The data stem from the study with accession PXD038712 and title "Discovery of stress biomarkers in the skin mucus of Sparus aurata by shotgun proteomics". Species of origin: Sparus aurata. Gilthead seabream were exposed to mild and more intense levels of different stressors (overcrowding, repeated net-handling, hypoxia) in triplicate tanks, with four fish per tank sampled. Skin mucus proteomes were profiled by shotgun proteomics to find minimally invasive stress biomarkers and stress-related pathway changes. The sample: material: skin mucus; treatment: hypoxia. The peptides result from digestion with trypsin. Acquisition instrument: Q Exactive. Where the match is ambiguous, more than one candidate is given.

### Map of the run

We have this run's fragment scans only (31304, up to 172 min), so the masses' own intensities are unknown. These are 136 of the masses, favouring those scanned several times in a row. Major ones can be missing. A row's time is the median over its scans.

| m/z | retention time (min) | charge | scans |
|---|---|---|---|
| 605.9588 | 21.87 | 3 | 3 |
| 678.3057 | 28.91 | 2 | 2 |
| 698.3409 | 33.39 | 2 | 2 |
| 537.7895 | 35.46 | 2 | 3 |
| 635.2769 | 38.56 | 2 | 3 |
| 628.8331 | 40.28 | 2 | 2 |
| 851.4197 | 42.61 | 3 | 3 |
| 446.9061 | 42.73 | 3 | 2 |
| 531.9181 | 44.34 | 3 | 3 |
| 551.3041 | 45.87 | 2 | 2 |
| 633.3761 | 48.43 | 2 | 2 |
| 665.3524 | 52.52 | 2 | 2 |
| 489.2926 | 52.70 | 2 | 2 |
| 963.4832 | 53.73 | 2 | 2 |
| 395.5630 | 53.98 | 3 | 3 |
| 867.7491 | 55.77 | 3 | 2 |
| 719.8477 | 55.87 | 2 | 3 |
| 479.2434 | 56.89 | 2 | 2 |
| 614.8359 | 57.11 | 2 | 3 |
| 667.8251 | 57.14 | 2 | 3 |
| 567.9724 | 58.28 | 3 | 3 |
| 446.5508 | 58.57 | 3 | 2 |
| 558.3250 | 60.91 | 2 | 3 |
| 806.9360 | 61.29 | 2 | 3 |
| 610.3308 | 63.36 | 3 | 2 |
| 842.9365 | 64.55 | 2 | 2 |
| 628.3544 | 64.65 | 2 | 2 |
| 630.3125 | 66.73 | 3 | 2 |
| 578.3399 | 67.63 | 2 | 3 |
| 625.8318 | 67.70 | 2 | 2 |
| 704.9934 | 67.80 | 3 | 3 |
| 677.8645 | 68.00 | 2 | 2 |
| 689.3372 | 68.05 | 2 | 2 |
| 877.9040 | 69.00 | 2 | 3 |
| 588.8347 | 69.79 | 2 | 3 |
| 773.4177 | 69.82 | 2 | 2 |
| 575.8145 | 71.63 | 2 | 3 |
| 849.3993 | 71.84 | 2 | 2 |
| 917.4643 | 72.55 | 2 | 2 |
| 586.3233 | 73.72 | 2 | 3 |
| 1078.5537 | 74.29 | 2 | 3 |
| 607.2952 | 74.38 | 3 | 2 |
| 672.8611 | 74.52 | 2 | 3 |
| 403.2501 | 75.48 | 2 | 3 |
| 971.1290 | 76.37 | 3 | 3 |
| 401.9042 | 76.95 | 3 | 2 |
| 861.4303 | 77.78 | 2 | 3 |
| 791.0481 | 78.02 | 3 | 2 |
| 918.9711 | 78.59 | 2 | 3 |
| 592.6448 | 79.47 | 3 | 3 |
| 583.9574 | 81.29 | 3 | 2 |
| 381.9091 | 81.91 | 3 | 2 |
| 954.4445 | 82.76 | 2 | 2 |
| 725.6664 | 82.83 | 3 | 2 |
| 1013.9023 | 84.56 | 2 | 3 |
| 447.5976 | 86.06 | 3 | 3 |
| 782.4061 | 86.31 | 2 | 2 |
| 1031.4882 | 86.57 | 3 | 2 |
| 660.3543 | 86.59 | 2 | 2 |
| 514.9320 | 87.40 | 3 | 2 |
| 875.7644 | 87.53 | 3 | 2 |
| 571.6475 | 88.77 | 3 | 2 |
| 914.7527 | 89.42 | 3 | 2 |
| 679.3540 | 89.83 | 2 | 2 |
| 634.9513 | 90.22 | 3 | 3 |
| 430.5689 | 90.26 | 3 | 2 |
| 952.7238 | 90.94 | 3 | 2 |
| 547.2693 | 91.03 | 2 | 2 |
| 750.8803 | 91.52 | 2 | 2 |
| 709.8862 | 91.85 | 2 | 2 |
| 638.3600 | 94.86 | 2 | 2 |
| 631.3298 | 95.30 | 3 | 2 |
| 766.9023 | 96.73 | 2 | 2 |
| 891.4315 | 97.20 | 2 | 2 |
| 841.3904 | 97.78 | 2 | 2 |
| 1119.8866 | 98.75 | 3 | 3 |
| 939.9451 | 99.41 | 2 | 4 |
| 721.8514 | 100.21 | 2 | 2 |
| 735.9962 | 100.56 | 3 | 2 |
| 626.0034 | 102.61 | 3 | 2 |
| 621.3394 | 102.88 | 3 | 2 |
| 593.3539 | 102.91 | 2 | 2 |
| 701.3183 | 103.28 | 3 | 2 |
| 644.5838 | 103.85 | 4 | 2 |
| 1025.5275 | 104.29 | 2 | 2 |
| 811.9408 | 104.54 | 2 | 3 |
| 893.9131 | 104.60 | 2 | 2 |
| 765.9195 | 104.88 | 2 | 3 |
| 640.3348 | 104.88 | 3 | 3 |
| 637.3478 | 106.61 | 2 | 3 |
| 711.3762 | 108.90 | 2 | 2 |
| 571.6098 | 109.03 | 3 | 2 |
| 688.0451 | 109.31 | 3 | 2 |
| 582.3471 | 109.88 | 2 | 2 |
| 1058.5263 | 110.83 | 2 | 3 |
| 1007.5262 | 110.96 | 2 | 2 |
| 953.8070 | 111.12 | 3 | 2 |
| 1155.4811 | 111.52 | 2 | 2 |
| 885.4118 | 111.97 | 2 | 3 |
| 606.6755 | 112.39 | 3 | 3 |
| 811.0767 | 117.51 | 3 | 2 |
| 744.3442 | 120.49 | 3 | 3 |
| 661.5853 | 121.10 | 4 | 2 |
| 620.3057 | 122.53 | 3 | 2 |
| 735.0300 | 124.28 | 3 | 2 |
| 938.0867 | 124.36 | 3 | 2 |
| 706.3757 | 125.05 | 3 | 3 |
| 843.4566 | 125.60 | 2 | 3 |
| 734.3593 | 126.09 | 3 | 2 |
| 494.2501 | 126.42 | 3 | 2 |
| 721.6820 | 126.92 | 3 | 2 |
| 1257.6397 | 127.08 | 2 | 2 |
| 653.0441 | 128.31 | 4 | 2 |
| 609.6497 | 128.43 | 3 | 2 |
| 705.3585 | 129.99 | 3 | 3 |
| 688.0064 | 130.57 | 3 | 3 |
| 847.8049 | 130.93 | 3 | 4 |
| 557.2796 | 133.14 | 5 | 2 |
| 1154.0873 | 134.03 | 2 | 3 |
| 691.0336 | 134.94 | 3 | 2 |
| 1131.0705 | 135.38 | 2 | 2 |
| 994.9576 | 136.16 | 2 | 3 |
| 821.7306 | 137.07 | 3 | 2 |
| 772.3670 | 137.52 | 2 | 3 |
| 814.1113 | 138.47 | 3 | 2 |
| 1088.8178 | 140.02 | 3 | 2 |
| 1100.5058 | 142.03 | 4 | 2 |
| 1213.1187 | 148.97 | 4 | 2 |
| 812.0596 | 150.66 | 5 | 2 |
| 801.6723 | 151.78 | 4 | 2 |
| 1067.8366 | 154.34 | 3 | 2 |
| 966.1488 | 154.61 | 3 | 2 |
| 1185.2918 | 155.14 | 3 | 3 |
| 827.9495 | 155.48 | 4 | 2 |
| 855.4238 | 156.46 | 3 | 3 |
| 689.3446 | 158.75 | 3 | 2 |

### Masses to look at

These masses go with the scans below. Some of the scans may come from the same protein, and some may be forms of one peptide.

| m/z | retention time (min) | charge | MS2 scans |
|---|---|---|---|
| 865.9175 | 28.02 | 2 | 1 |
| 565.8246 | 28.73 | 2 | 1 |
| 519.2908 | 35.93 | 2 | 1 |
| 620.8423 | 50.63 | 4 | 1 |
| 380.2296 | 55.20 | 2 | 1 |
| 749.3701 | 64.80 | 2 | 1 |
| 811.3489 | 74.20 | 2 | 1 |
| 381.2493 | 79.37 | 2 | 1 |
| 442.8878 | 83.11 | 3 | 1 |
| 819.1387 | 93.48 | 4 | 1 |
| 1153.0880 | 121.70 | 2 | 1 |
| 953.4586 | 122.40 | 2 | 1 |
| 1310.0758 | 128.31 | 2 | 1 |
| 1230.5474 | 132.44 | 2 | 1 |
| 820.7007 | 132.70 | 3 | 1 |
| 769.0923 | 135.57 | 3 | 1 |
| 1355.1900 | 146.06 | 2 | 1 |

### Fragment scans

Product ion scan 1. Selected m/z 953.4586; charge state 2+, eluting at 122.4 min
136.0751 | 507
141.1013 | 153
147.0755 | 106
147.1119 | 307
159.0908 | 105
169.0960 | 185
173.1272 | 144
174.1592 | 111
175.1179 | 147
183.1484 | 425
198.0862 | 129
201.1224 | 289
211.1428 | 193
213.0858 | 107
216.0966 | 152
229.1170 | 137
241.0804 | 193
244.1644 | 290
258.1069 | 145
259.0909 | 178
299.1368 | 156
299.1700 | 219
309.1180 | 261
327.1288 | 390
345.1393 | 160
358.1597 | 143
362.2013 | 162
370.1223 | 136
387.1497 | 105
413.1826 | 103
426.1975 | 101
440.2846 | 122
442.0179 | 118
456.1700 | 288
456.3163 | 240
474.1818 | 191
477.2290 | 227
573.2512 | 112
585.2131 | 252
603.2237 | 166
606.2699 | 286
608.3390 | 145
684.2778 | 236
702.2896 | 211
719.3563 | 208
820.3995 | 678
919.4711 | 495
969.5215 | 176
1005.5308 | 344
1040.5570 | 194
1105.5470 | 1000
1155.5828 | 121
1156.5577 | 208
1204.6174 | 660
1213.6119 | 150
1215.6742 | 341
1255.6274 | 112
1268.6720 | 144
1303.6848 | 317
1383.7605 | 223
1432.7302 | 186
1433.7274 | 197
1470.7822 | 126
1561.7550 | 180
Peptide call: ESQEEVVWVTLEDSQK
Probability correct: 99%
Assignments: 147.1119 is y1 | 362.2013 is y3 | 477.2290 is y4 | 606.2699 is y5 | 719.3563 is y6 | 820.3995 is y7 | 919.4711 is y8 | 1105.5470 is y9 | 1204.6174 is y10 | 1303.6848 is y11 | 1432.7302 is y12 | 1561.7550 is y13 | 345.1393 is b3 | 474.1818 is b4 | 603.2237 is b5 | 702.2896 is b6 | 327.1288 is b3-H2O | 456.1700 is b4-H2O | 585.2131 is b5-H2O | 684.2778 is b6-H2O | 173.1272 is int VT-CO | 198.0862 is int SQ-H2O | 201.1224 is int VT | 216.0966 is int SQ | 229.1170 is int EV | 241.0804 is int EE-H2O | 258.1069 is int QE | 259.0909 is int EE | 358.1597 is int EEV | 387.1497 is int QEE | 159.0908 is immonium W | 1433.7274 is y12 iso1

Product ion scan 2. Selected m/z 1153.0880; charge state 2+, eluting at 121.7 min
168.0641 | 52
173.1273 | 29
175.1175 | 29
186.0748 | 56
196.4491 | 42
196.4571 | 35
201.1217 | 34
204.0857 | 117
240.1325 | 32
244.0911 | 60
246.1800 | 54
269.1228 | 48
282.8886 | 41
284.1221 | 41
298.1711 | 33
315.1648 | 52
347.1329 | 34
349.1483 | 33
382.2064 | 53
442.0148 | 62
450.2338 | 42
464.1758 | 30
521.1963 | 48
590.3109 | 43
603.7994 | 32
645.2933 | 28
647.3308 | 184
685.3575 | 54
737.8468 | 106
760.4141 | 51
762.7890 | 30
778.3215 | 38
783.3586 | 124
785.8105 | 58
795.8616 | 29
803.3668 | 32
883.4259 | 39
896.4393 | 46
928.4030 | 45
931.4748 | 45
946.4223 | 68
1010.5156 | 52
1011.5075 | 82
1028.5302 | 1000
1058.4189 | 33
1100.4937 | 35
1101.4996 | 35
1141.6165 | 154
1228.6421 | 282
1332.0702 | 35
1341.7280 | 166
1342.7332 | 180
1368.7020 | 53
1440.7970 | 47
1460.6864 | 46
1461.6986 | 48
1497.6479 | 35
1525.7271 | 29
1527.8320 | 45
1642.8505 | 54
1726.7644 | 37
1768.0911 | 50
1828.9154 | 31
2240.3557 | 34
Peptide call: GSLGYGQDSVLSLPGNIGTQDVK
Probability correct: 99%
Assignments: 246.1800 is y2 | 590.3109 is y5 | 647.3308 is y6 | 760.4141 is y7 | 931.4748 is y9 | 1028.5302 is y10 | 1141.6165 is y11 | 1228.6421 is y12 | 1341.7280 is y13 | 1440.7970 is y14 | 1527.8320 is y15 | 1642.8505 is y16 | 315.1648 is b4 | 778.3215 is b8 | 1010.5156 is y10-H2O | 1011.5075 is y10-NH3 | 240.1325 is b3-H2O | 645.2933 is b7-H2O | 946.4223 is b10-H2O | 173.1273 is int SL-CO | 201.1217 is int SL | 244.0911 is int QD | 269.1228 is int PGN | 349.1483 is int YGQ | 382.2064 is int LPGN | 464.1758 is int YGQD | 1342.7332 is y13 iso1

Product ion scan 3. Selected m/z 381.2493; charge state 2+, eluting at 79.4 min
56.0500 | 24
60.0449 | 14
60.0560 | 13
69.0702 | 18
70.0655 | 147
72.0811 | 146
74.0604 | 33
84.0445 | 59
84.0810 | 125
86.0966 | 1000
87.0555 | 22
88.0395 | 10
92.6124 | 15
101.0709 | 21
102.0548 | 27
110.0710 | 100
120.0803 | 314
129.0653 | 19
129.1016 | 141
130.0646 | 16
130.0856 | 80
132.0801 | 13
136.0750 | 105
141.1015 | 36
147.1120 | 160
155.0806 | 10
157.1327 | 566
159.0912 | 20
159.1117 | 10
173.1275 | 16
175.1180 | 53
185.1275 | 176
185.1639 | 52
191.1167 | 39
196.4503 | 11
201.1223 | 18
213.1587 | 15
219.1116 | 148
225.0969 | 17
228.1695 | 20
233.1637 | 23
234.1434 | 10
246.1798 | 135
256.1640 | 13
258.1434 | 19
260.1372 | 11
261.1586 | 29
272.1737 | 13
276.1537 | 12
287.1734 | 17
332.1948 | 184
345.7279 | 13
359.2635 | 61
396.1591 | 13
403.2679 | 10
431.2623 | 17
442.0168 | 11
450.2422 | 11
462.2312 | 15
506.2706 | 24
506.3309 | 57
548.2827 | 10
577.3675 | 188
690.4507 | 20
Peptide call: ALAFLVK
Probability correct: 99%
Assignments: 147.1120 is y1 | 246.1798 is y2 | 359.2635 is y3 | 506.3309 is y4 | 577.3675 is y5 | 690.4507 is y6 | 345.7279 is y6 2+ | 185.1275 is b2 | 256.1640 is b3 | 129.1016 is y1-H2O | 130.0856 is y1-NH3 | 157.1327 is a2 | 228.1695 is a3 | 185.1639 is int LV-CO | 191.1167 is int AF-CO | 213.1587 is int LV | 219.1116 is int AF | 233.1637 is int FL-CO | 261.1586 is int FL | 332.1948 is int LAF | 431.2623 is int AFLV | 72.0811 is immonium V | 84.0810 is immonium K-NH3 | 86.0966 is immonium L/I | 120.0803 is immonium F

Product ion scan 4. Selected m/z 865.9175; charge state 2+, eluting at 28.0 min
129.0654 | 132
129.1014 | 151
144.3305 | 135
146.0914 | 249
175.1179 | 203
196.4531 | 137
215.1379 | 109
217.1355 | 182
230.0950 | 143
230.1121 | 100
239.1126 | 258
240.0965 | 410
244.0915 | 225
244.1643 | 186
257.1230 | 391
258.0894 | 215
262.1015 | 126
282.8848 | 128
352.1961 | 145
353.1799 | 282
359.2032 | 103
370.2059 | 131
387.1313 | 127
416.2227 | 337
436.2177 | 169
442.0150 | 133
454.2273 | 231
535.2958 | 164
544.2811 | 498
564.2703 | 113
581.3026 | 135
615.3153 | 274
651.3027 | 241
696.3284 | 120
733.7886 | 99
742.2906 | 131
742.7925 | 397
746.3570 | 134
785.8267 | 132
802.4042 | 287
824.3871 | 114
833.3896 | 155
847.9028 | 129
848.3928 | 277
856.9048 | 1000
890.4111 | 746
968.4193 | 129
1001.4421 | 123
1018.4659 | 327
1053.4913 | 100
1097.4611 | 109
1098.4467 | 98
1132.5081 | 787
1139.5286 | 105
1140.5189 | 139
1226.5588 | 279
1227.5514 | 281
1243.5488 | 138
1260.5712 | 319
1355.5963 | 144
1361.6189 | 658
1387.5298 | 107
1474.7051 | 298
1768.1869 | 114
Peptide call: QQLTQNQGSMAGAGPSR
Probability correct: 99%
Assignments: 175.1179 is y1 | 359.2032 is y3 | 416.2227 is y4 | 544.2811 is y6 | 615.3153 is y7 | 746.3570 is y8 | 833.3896 is y9 | 890.4111 is y10 | 1018.4659 is y11 | 1132.5081 is y12 | 1260.5712 is y13 | 1361.6189 is y14 | 1474.7051 is y15 | 257.1230 is b2 | 370.2059 is b3 | 1001.4421 is y11-NH3 | 1243.5488 is y13-NH3 | 239.1126 is b2-H2O | 240.0965 is b2-NH3 | 352.1961 is b3-H2O | 353.1799 is b3-NH3 | 454.2273 is b4-NH3 | 581.3026 is b5-H2O | 696.3284 is b6-NH3 | 824.3871 is b7-NH3 | 1226.5588 is b12-H2O | 1355.5963 is b14-NH3 | 856.9048 is precursor-H2O 2+ | 129.0654 is int AG | 215.1379 is int LT | 230.1121 is int TQ | 1227.5514 is b12-H2O iso1
Probably mixed in: SSSLESSSNSISSSTNR (2+), giving 262.1015 is b3 | 564.2703 is y5 | 651.3027 is y6 | 1139.5286 is y11

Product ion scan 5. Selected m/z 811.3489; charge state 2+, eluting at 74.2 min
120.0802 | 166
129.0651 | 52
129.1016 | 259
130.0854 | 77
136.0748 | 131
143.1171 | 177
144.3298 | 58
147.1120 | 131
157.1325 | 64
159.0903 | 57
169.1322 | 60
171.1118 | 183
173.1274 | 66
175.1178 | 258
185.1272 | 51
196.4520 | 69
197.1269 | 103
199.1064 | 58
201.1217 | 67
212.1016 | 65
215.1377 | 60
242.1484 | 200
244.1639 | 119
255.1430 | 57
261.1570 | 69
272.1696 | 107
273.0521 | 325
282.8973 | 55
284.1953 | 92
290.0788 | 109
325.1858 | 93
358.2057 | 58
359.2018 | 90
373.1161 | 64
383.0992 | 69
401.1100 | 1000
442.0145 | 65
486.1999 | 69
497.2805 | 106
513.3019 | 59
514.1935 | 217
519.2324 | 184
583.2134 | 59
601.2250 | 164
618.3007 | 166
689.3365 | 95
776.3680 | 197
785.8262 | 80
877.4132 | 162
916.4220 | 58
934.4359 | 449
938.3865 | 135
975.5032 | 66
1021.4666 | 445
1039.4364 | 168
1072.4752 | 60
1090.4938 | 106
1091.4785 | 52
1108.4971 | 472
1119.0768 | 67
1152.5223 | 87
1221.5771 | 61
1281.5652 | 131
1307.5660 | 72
Peptide call: C(+39.99)EQLSSGTSAVC(+57.02)SPR
Probability correct: 75%
Lower-ranked matches: other - 25%
Assignments: 175.1178 is y1 | 272.1696 is y2 | 359.2018 is y3 | 519.2324 is y4 | 618.3007 is y5 | 689.3365 is y6 | 776.3680 is y7 | 877.4132 is y8 | 934.4359 is y9 | 1021.4666 is y10 | 1108.4971 is y11 | 1221.5771 is y12 | 273.0521 is b2 | 401.1100 is b3 | 514.1935 is b4 | 601.2250 is b5 | 255.1430 is y2-NH3 | 916.4220 is y9-H2O | 1090.4938 is y11-H2O | 1091.4785 is y11-NH3 | 383.0992 is b3-H2O | 583.2134 is b5-H2O | 373.1161 is a3 | 486.1999 is a4 | 143.1171 is int AV-CO | 171.1118 is int AV | 173.1274 is int LS-CO | 201.1217 is int LS | 242.1484 is int QL

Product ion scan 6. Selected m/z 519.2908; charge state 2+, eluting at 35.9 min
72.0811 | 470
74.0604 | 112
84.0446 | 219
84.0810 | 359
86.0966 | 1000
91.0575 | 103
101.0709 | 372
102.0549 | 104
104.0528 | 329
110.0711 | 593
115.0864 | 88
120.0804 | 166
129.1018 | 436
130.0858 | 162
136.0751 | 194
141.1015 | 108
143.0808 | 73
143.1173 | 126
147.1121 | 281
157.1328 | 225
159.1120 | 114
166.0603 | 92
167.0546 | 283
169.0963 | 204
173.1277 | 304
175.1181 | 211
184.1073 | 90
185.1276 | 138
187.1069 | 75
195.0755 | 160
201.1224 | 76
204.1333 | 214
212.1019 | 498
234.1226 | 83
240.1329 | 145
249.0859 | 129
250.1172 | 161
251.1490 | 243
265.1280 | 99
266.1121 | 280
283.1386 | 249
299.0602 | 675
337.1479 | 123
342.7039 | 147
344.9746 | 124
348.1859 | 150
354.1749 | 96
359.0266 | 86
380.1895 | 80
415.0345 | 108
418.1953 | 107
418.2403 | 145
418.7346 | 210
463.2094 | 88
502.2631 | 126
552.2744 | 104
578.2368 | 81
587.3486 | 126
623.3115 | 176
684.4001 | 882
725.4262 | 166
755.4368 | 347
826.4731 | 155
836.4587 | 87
Peptide call: NPAAPAEIVR
Probability correct: 99%
Assignments: 175.1181 is y1 | 587.3486 is y5 | 684.4001 is y6 | 342.7039 is y6 2+ | 755.4368 is y7 | 826.4731 is y8 | 212.1019 is b2 | 283.1386 is b3 | 354.1749 is b4 | 195.0755 is b2-NH3 | 265.1280 is b3-H2O | 266.1121 is b3-NH3 | 337.1479 is b4-NH3 | 184.1073 is a2 | 240.1329 is int PAA | 72.0811 is immonium V | 84.0446 is immonium E-H2O | 86.0966 is immonium L/I | 102.0549 is immonium E
Probably mixed in: LHETAAM(+15.99)AAQHSMVDDGSGK (4+), giving 147.1121 is y1 | 204.1333 is y2 | 251.1490 is b2 | 348.1859 is y4 | 380.1895 is b3 | 463.2094 is y5 | 552.2744 is b5 | 578.2368 is y6 | 623.3115 is b6

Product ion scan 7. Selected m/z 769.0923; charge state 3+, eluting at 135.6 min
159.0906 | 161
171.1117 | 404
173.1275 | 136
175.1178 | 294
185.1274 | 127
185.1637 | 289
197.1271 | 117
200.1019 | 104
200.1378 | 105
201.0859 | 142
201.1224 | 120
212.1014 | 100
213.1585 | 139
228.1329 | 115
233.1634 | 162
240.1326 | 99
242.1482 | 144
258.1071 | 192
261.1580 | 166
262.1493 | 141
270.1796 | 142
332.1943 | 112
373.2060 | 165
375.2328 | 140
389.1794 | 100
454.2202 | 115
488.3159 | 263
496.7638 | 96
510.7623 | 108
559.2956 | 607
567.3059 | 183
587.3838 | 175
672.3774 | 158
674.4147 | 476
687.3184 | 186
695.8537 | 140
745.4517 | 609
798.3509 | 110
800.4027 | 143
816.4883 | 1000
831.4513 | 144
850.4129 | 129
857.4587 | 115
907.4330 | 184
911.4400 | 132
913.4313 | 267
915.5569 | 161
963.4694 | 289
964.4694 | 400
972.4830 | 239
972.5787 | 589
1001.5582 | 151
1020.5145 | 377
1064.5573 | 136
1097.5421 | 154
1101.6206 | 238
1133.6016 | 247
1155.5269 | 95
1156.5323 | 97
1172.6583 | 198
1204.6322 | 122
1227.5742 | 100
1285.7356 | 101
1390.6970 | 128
Peptide call: AVAQNSQHALLAEGVAASVLLSR
Probability correct: 99%
Assignments: 175.1178 is y1 | 262.1493 is y2 | 375.2328 is y3 | 488.3159 is y4 | 587.3838 is y5 | 674.4147 is y6 | 745.4517 is y7 | 816.4883 is y8 | 915.5569 is y9 | 972.5787 is y10 | 1101.6206 is y11 | 1172.6583 is y12 | 1285.7356 is y13 | 171.1117 is b2 | 242.1482 is b3 | 907.4330 is b9 | 454.2202 is b9 2+ | 1020.5145 is b10 | 510.7623 is b10 2+ | 1133.6016 is b11 | 567.3059 is b11 2+ | 1204.6322 is b12 | 1390.6970 is b14 | 695.8537 is b14 2+ | 173.1275 is int LS-CO | 185.1274 is int AL | 185.1637 is int VL-CO | 200.1019 is int AQ | 201.0859 is int AE | 201.1224 is int LS | 213.1585 is int VL | 228.1329 is int GVA | 258.1071 is int AEG

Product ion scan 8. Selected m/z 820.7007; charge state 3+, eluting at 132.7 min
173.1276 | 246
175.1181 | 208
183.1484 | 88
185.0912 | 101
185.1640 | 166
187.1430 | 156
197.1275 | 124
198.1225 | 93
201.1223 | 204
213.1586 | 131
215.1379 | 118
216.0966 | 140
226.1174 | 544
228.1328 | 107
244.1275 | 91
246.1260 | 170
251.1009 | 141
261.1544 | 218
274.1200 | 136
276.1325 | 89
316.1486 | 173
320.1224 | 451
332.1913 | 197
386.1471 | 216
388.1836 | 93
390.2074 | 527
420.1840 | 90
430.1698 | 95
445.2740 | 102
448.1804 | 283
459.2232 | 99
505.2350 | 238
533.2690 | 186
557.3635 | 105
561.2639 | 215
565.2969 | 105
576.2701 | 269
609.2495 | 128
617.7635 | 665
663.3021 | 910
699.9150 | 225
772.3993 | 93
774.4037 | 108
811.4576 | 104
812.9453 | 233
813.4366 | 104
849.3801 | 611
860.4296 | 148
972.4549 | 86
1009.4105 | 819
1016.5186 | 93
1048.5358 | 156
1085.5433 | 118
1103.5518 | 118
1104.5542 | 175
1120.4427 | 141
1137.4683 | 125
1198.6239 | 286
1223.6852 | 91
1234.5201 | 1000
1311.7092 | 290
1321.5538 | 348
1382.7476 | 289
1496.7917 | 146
Peptide call: DGFAGIYSSQLSPQC(+57.02)WSADSQR
Probability correct: 99%
Assignments: 175.1181 is y1 | 390.2074 is y3 | 505.2350 is y4 | 576.2701 is y5 | 663.3021 is y6 | 849.3801 is y7 | 1009.4105 is y8 | 1137.4683 is y9 | 1234.5201 is y10 | 617.7635 is y10 2+ | 1321.5538 is y11 | 320.1224 is b3 | 448.1804 is b5 | 561.2639 is b6 | 1120.4427 is y9-NH3 | 609.2495 is y10-NH3 2+ | 430.1698 is b5-H2O | 420.1840 is a5 | 533.2690 is a6 | 173.1276 is int LS-CO | 185.0912 is int SP | 198.1225 is int PQ-CO | 201.1223 is int LS | 216.0966 is int SQ | 226.1174 is int PQ | 251.1009 is int YS | 276.1325 is int GFA | 386.1471 is int PQC(+57.02)

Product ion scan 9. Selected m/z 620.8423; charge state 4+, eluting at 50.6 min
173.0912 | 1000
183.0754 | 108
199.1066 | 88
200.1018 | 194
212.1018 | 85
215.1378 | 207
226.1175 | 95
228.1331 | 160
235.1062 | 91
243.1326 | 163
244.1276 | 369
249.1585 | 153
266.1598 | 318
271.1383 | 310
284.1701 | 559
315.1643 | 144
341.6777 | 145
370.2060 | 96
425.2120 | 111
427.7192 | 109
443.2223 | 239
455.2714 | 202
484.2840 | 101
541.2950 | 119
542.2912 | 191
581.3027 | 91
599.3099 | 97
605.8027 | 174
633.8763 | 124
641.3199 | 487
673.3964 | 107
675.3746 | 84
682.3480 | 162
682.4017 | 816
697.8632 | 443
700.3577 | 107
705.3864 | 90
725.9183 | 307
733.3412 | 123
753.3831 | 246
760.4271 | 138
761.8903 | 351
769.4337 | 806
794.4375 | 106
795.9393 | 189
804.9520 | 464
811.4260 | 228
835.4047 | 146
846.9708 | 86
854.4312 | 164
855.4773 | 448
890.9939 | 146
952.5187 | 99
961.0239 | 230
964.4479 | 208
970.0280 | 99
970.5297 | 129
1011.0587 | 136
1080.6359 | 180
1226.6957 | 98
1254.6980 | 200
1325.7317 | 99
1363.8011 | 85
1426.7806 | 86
Peptide call: TAAAQVGTATASSPTTTRPIITVHK
Probability correct: 99%
Assignments: 284.1701 is y2 | 484.2840 is y4 | 633.8763 is y11 2+ | 1363.8011 is y12 | 682.4017 is y12 2+ | 455.2714 is y12 3+ | 725.9183 is y13 2+ | 769.4337 is y14 2+ | 804.9520 is y15 2+ | 855.4773 is y16 2+ | 890.9939 is y17 2+ | 970.0280 is y19 2+ | 173.0912 is b2 | 244.1276 is b3 | 315.1643 is b4 | 443.2223 is b5 | 542.2912 is b6 | 599.3099 is b7 | 700.3577 is b8 | 266.1598 is y2-H2O | 673.3964 is y12-H2O 2+ | 760.4271 is y14-H2O 2+ | 795.9393 is y15-H2O 2+ | 961.0239 is y19-H2O 2+ | 226.1175 is b3-H2O | 425.2120 is b5-H2O | 581.3027 is b7-H2O | 682.3480 is b8-H2O | 753.3831 is b9-H2O | 854.4312 is b10-H2O | 199.1066 is int PT | 200.1018 is int AQ | 215.1378 is int IT | 228.1331 is int QV | 271.1383 is int AAQ | 370.2060 is int AAQV | 970.5297 is y19 2+ iso1

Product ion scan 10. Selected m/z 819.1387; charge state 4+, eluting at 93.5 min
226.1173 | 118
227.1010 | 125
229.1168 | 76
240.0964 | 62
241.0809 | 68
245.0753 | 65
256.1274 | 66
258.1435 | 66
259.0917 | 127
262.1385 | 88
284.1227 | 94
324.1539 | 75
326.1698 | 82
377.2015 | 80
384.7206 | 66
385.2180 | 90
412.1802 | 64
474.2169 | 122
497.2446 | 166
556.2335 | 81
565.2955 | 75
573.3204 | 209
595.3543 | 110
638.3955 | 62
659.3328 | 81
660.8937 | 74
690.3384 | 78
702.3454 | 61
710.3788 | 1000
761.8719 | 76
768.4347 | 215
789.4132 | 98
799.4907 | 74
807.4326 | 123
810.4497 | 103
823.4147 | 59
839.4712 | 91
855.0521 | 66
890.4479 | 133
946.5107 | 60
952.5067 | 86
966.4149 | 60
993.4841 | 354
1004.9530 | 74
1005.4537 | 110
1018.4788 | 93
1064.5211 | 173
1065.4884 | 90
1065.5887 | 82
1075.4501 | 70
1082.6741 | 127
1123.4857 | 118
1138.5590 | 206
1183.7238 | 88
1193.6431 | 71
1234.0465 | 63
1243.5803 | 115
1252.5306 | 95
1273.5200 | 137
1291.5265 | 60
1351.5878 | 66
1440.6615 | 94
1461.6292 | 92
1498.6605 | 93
Peptide call: no reliable match

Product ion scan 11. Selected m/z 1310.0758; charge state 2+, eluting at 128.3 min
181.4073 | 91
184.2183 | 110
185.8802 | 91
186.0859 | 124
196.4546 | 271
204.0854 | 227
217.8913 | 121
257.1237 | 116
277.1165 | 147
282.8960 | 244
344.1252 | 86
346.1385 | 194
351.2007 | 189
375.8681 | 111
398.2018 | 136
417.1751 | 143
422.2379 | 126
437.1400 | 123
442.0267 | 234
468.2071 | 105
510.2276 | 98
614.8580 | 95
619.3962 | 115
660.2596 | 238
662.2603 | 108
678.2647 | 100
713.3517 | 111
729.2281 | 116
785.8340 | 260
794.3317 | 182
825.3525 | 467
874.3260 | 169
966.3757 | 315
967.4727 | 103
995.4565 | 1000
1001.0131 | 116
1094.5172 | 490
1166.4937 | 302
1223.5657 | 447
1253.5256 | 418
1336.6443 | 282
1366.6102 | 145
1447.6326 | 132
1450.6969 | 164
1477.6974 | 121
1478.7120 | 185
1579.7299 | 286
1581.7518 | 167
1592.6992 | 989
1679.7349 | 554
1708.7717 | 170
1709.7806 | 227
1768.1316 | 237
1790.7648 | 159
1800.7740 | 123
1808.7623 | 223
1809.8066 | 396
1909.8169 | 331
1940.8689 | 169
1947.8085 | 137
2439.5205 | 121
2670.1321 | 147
Peptide call: AESFFQTESPELSSIGDEEETMR
Probability correct: 90%
Assignments: 794.3317 is y6 | 966.3757 is y8 | 1166.4937 is y10 | 1592.6992 is y14 | 1679.7349 is y15 | 1808.7623 is y16 | 1909.8169 is y17 | 1253.5256 is b11 | 1366.6102 is b12 | 1790.7648 is y16-H2O | 417.1751 is b4-H2O
Probably mixed in: ESFEGQMTEENIEVGIC(+57.02)NEAGFK (2+), giving 351.2007 is y3 | 422.2379 is y4 | 678.2647 is b6 | 825.3525 is y7 | 995.4565 is y9 | 1094.5172 is y10 | 1223.5657 is y11 | 1336.6443 is y12 | 1450.6969 is y13 | 1579.7299 is y14 | 1708.7717 is y15 | 1940.8689 is y17

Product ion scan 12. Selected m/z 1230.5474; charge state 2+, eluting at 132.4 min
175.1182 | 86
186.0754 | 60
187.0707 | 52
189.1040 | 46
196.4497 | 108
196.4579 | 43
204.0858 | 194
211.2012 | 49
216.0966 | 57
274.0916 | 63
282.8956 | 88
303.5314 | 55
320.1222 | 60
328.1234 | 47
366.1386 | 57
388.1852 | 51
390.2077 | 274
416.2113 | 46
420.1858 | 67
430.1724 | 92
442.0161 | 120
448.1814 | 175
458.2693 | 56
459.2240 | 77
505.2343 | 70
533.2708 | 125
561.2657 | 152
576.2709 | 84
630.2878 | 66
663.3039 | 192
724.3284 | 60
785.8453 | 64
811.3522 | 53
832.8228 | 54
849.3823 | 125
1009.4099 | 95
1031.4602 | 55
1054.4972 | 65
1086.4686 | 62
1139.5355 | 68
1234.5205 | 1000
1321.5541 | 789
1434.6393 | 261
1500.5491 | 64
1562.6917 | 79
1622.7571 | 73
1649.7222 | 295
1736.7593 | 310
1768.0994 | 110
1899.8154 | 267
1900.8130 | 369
Same neutral mass as scan 8, at another charge and at about the same time. The peaks in common include that scan's y3, y4, y5, y6, y7, y8, y10 and y11.
Peptide call: DGFAGIYSSQLSPQC(+57.02)WSADSQR
Probability correct: 99%
Assignments: 175.1182 is y1 | 390.2077 is y3 | 505.2343 is y4 | 576.2709 is y5 | 663.3039 is y6 | 849.3823 is y7 | 1009.4099 is y8 | 1234.5205 is y10 | 1321.5541 is y11 | 1434.6393 is y12 | 1562.6917 is y13 | 1649.7222 is y14 | 1736.7593 is y15 | 1899.8154 is y16 | 320.1222 is b3 | 448.1814 is b5 | 561.2657 is b6 | 724.3284 is b7 | 811.3522 is b8 | 1139.5355 is b11 | 430.1724 is b5-H2O | 420.1858 is a5 | 533.2708 is a6 | 187.0707 is int AD | 216.0966 is int SQ | 416.2113 is int SSQL | 1900.8130 is y16 iso1

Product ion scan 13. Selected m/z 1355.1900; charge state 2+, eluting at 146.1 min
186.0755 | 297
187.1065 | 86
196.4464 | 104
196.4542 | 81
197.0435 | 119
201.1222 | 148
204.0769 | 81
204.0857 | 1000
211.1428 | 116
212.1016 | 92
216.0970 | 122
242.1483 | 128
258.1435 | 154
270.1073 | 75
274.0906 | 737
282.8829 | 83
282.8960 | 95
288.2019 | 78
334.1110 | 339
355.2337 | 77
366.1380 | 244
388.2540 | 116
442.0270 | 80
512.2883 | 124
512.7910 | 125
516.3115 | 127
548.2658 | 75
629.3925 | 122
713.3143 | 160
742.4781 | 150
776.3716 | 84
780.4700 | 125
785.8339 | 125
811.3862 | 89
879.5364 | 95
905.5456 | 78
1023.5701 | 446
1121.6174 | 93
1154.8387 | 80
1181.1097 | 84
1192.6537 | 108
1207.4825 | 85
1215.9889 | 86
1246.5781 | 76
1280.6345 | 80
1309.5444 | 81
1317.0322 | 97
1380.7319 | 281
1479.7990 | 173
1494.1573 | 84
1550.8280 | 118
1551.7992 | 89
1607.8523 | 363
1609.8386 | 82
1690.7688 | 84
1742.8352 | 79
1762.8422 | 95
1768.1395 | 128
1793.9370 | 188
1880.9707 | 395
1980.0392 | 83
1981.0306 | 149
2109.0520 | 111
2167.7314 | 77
Peptide call: ANTNSLEVSWGAVSTADTYLLQLQK
Probability correct: 99%
Assignments: 388.2540 is y3 | 516.3115 is y4 | 629.3925 is y5 | 742.4781 is y6 | 905.5456 is y7 | 1121.6174 is y9 | 1192.6537 is y10 | 1380.7319 is y12 | 1479.7990 is y13 | 1550.8280 is y14 | 1607.8523 is y15 | 1793.9370 is y16 | 1880.9707 is y17 | 1980.0392 is y18 | 258.1435 is y2-NH3 | 270.1073 is b3-NH3 | 713.3143 is b7-NH3 | 811.3862 is b8-H2O | 355.2337 is int LLQ | 1981.0306 is y18 iso1

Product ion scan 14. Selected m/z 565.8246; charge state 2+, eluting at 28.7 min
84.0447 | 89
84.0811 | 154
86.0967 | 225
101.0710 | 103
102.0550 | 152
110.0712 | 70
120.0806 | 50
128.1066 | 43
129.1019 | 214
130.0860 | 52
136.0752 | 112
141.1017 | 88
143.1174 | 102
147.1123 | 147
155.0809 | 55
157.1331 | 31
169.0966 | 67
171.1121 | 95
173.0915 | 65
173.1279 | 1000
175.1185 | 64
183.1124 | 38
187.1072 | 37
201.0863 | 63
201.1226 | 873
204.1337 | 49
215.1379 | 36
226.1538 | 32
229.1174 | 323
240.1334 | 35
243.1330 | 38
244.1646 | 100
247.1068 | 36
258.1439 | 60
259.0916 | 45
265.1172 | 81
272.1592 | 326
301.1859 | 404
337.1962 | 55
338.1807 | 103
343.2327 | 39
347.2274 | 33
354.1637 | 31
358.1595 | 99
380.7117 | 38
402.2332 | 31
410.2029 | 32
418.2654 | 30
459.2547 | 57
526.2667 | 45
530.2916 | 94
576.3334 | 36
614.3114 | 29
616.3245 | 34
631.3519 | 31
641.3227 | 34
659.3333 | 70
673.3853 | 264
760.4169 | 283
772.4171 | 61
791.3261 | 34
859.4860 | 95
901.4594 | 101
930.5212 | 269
Peptide call: TVAVSPGTATVK
Probability correct: 99%
Assignments: 147.1123 is y1 | 347.2274 is y3 | 418.2654 is y4 | 576.3334 is y6 | 673.3853 is y7 | 337.1962 is y7 2+ | 760.4169 is y8 | 380.7117 is y8 2+ | 859.4860 is y9 | 930.5212 is y10 | 201.1226 is b2 | 272.1592 is b3 | 129.1019 is y1-H2O | 130.0860 is y1-NH3 | 183.1124 is b2-H2O | 173.1279 is a2 | 244.1646 is a3 | 143.1174 is int VA-CO | 155.0809 is int PG | 169.0966 is int VS-H2O | 171.1121 is int VA | 173.0915 is int TA | 187.1072 is int VS | 240.1334 is int AVS-H2O | 258.1439 is int AVS | 84.0811 is immonium K-NH3
Probably mixed in: VEELEAGTPGK (2+), giving 204.1337 is y2 | 229.1174 is b2 | 301.1859 is y3 | 358.1595 is b3 | 402.2332 is y4 | 459.2547 is y5 | 530.2916 is y6 | 659.3333 is y7 | 772.4171 is y8 | 901.4594 is y9

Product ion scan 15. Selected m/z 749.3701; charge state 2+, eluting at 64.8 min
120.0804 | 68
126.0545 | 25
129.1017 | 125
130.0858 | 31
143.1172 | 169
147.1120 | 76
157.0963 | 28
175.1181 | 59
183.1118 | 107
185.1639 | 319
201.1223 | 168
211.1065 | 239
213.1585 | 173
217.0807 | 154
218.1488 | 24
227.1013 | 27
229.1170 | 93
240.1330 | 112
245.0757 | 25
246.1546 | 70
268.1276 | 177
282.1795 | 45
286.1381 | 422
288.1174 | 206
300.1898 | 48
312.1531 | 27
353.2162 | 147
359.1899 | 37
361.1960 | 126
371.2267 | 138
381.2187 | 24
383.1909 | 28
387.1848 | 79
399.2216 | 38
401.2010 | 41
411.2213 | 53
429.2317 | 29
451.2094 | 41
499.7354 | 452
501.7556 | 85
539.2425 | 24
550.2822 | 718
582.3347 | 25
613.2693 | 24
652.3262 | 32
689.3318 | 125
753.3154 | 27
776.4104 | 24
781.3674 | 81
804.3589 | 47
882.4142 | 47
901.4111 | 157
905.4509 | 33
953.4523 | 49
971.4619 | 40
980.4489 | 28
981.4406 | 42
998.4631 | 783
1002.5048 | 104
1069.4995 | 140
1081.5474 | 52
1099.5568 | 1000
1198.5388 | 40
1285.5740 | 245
Peptide call: VISEAPPDQWEAR
Probability correct: 99%
Assignments: 175.1181 is y1 | 246.1546 is y2 | 689.3318 is y5 | 804.3589 is y6 | 901.4111 is y7 | 451.2094 is y7 2+ | 998.4631 is y8 | 499.7354 is y8 2+ | 1069.4995 is y9 | 1198.5388 is y10 | 1285.5740 is y11 | 213.1585 is b2 | 300.1898 is b3 | 429.2317 is b4 | 980.4489 is y8-H2O | 981.4406 is y8-NH3 | 282.1795 is b3-H2O | 411.2213 is b4-H2O | 185.1639 is a2 | 288.1174 is int SEA | 401.2010 is int ISEA | 753.3154 is int PPDQWE

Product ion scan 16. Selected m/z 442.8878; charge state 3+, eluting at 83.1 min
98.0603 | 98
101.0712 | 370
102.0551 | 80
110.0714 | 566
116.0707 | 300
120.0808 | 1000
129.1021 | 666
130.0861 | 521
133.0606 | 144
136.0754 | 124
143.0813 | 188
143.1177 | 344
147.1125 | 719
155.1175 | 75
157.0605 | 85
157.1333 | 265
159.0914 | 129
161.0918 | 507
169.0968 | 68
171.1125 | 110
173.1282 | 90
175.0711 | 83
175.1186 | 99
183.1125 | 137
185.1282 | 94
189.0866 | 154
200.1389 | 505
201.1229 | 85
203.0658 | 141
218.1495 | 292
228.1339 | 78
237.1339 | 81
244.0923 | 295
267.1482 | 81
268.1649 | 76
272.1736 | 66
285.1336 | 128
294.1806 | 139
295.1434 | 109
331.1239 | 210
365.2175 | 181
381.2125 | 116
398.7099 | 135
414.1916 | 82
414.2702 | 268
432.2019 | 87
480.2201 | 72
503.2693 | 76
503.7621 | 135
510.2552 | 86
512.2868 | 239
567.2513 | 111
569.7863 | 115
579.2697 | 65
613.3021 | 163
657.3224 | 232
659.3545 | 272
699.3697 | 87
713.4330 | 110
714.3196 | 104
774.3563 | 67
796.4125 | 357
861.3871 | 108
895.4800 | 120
Peptide call: no confident match

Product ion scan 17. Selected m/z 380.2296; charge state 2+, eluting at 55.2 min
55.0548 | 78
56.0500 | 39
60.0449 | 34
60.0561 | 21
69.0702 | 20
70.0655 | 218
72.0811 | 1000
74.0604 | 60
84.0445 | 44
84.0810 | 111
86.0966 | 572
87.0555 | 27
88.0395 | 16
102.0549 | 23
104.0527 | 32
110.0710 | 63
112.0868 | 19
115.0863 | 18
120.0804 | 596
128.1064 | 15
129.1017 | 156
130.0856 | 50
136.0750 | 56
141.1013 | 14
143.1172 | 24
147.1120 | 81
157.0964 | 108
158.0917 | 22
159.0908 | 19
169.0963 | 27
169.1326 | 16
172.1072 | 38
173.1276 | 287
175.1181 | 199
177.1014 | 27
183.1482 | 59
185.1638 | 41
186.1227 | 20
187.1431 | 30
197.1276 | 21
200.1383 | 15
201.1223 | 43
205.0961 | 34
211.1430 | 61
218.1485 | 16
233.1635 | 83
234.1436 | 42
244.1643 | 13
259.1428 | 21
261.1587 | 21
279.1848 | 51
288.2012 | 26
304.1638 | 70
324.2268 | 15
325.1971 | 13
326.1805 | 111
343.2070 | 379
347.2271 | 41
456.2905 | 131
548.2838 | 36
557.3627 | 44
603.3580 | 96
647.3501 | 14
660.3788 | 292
Peptide call: VGFLPAR
Probability correct: 99%
Assignments: 175.1181 is y1 | 343.2070 is y3 | 456.2905 is y4 | 603.3580 is y5 | 660.3788 is y6 | 157.0964 is b2 | 304.1638 is b3 | 158.0917 is y1-NH3 | 325.1971 is y3-H2O | 326.1805 is y3-NH3 | 129.1017 is a2 | 141.1013 is int PA-CO | 169.0963 is int PA | 177.1014 is int GF-CO | 183.1482 is int LP-CO | 205.0961 is int GF | 211.1430 is int LP | 233.1635 is int FL-CO | 261.1587 is int FL | 70.0655 is immonium P | 72.0811 is immonium V | 86.0966 is immonium L/I | 112.0868 is immonium R-NH3 | 120.0804 is immonium F

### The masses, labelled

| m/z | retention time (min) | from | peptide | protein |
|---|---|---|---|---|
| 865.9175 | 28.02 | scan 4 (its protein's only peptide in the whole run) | QQLTQNQGSMAGAGPSR | WTAP (rests on one peptide) |
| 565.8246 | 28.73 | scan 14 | TVAVSPGTATVK | hcfc1a |
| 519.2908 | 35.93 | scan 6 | NPAAPAEIVR | PTER |
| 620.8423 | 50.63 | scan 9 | TAAAQVGTATASSPTTTRPIITVHK | hcfc1a |
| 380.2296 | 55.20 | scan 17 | VGFLPAR | apeh |
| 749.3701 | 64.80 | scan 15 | VISEAPPDQWEAR | GCN1 |
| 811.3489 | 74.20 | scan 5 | C(+39.99)EQLSSGTSAVC(+57.02)SPR (uncertain) | apeh, if the peptide is right |
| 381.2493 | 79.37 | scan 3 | ALAFLVK | PTER |
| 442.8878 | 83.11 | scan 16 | unassigned | - |
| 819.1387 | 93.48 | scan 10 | unassigned | - |
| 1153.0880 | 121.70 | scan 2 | GSLGYGQDSVLSLPGNIGTQDVK | apeh |
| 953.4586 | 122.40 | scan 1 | ESQEEVVWVTLEDSQK | apeh |
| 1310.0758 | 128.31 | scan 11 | AESFFQTESPELSSIGDEEETMR | apeh |
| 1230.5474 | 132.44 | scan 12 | DGFAGIYSSQLSPQC(+57.02)WSADSQR | apeh |
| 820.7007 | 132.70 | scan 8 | DGFAGIYSSQLSPQC(+57.02)WSADSQR | apeh |
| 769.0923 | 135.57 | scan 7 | AVAQNSQHALLAEGVAASVLLSR | GCN1 |
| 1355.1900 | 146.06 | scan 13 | ANTNSLEVSWGAVSTADTYLLQLQK | hcfc1a |

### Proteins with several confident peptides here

- Scans 1, 2, 8, 11, 12 and 17: 5 peptides of Acylamino-acid-releasing enzyme (apeh, A0A671UZN5). These scans cover residues 192-214, 374-395, 455-477 and 559-581 of its 752 residues. Scan 5 may belong here too.
- Scans 3 and 6: 2 peptides of N-acetyltaurine hydrolase (PTER, A0A671VWX0). These scans cover residues 205-214 and 280-286 of its 349 residues.
- Scans 7 and 15: 2 peptides of GCN1 activator of EIF2AK4 (GCN1, A0A671VNW3). These scans cover residues 471-493 and 1208-1220 of its 2656 residues.
- Scans 9, 13 and 14: 3 peptides of Host cell factor 1 (hcfc1a, A0A671W5X0). These scans cover residues 376-400, 537-548 and 565-589 of its 1711 residues.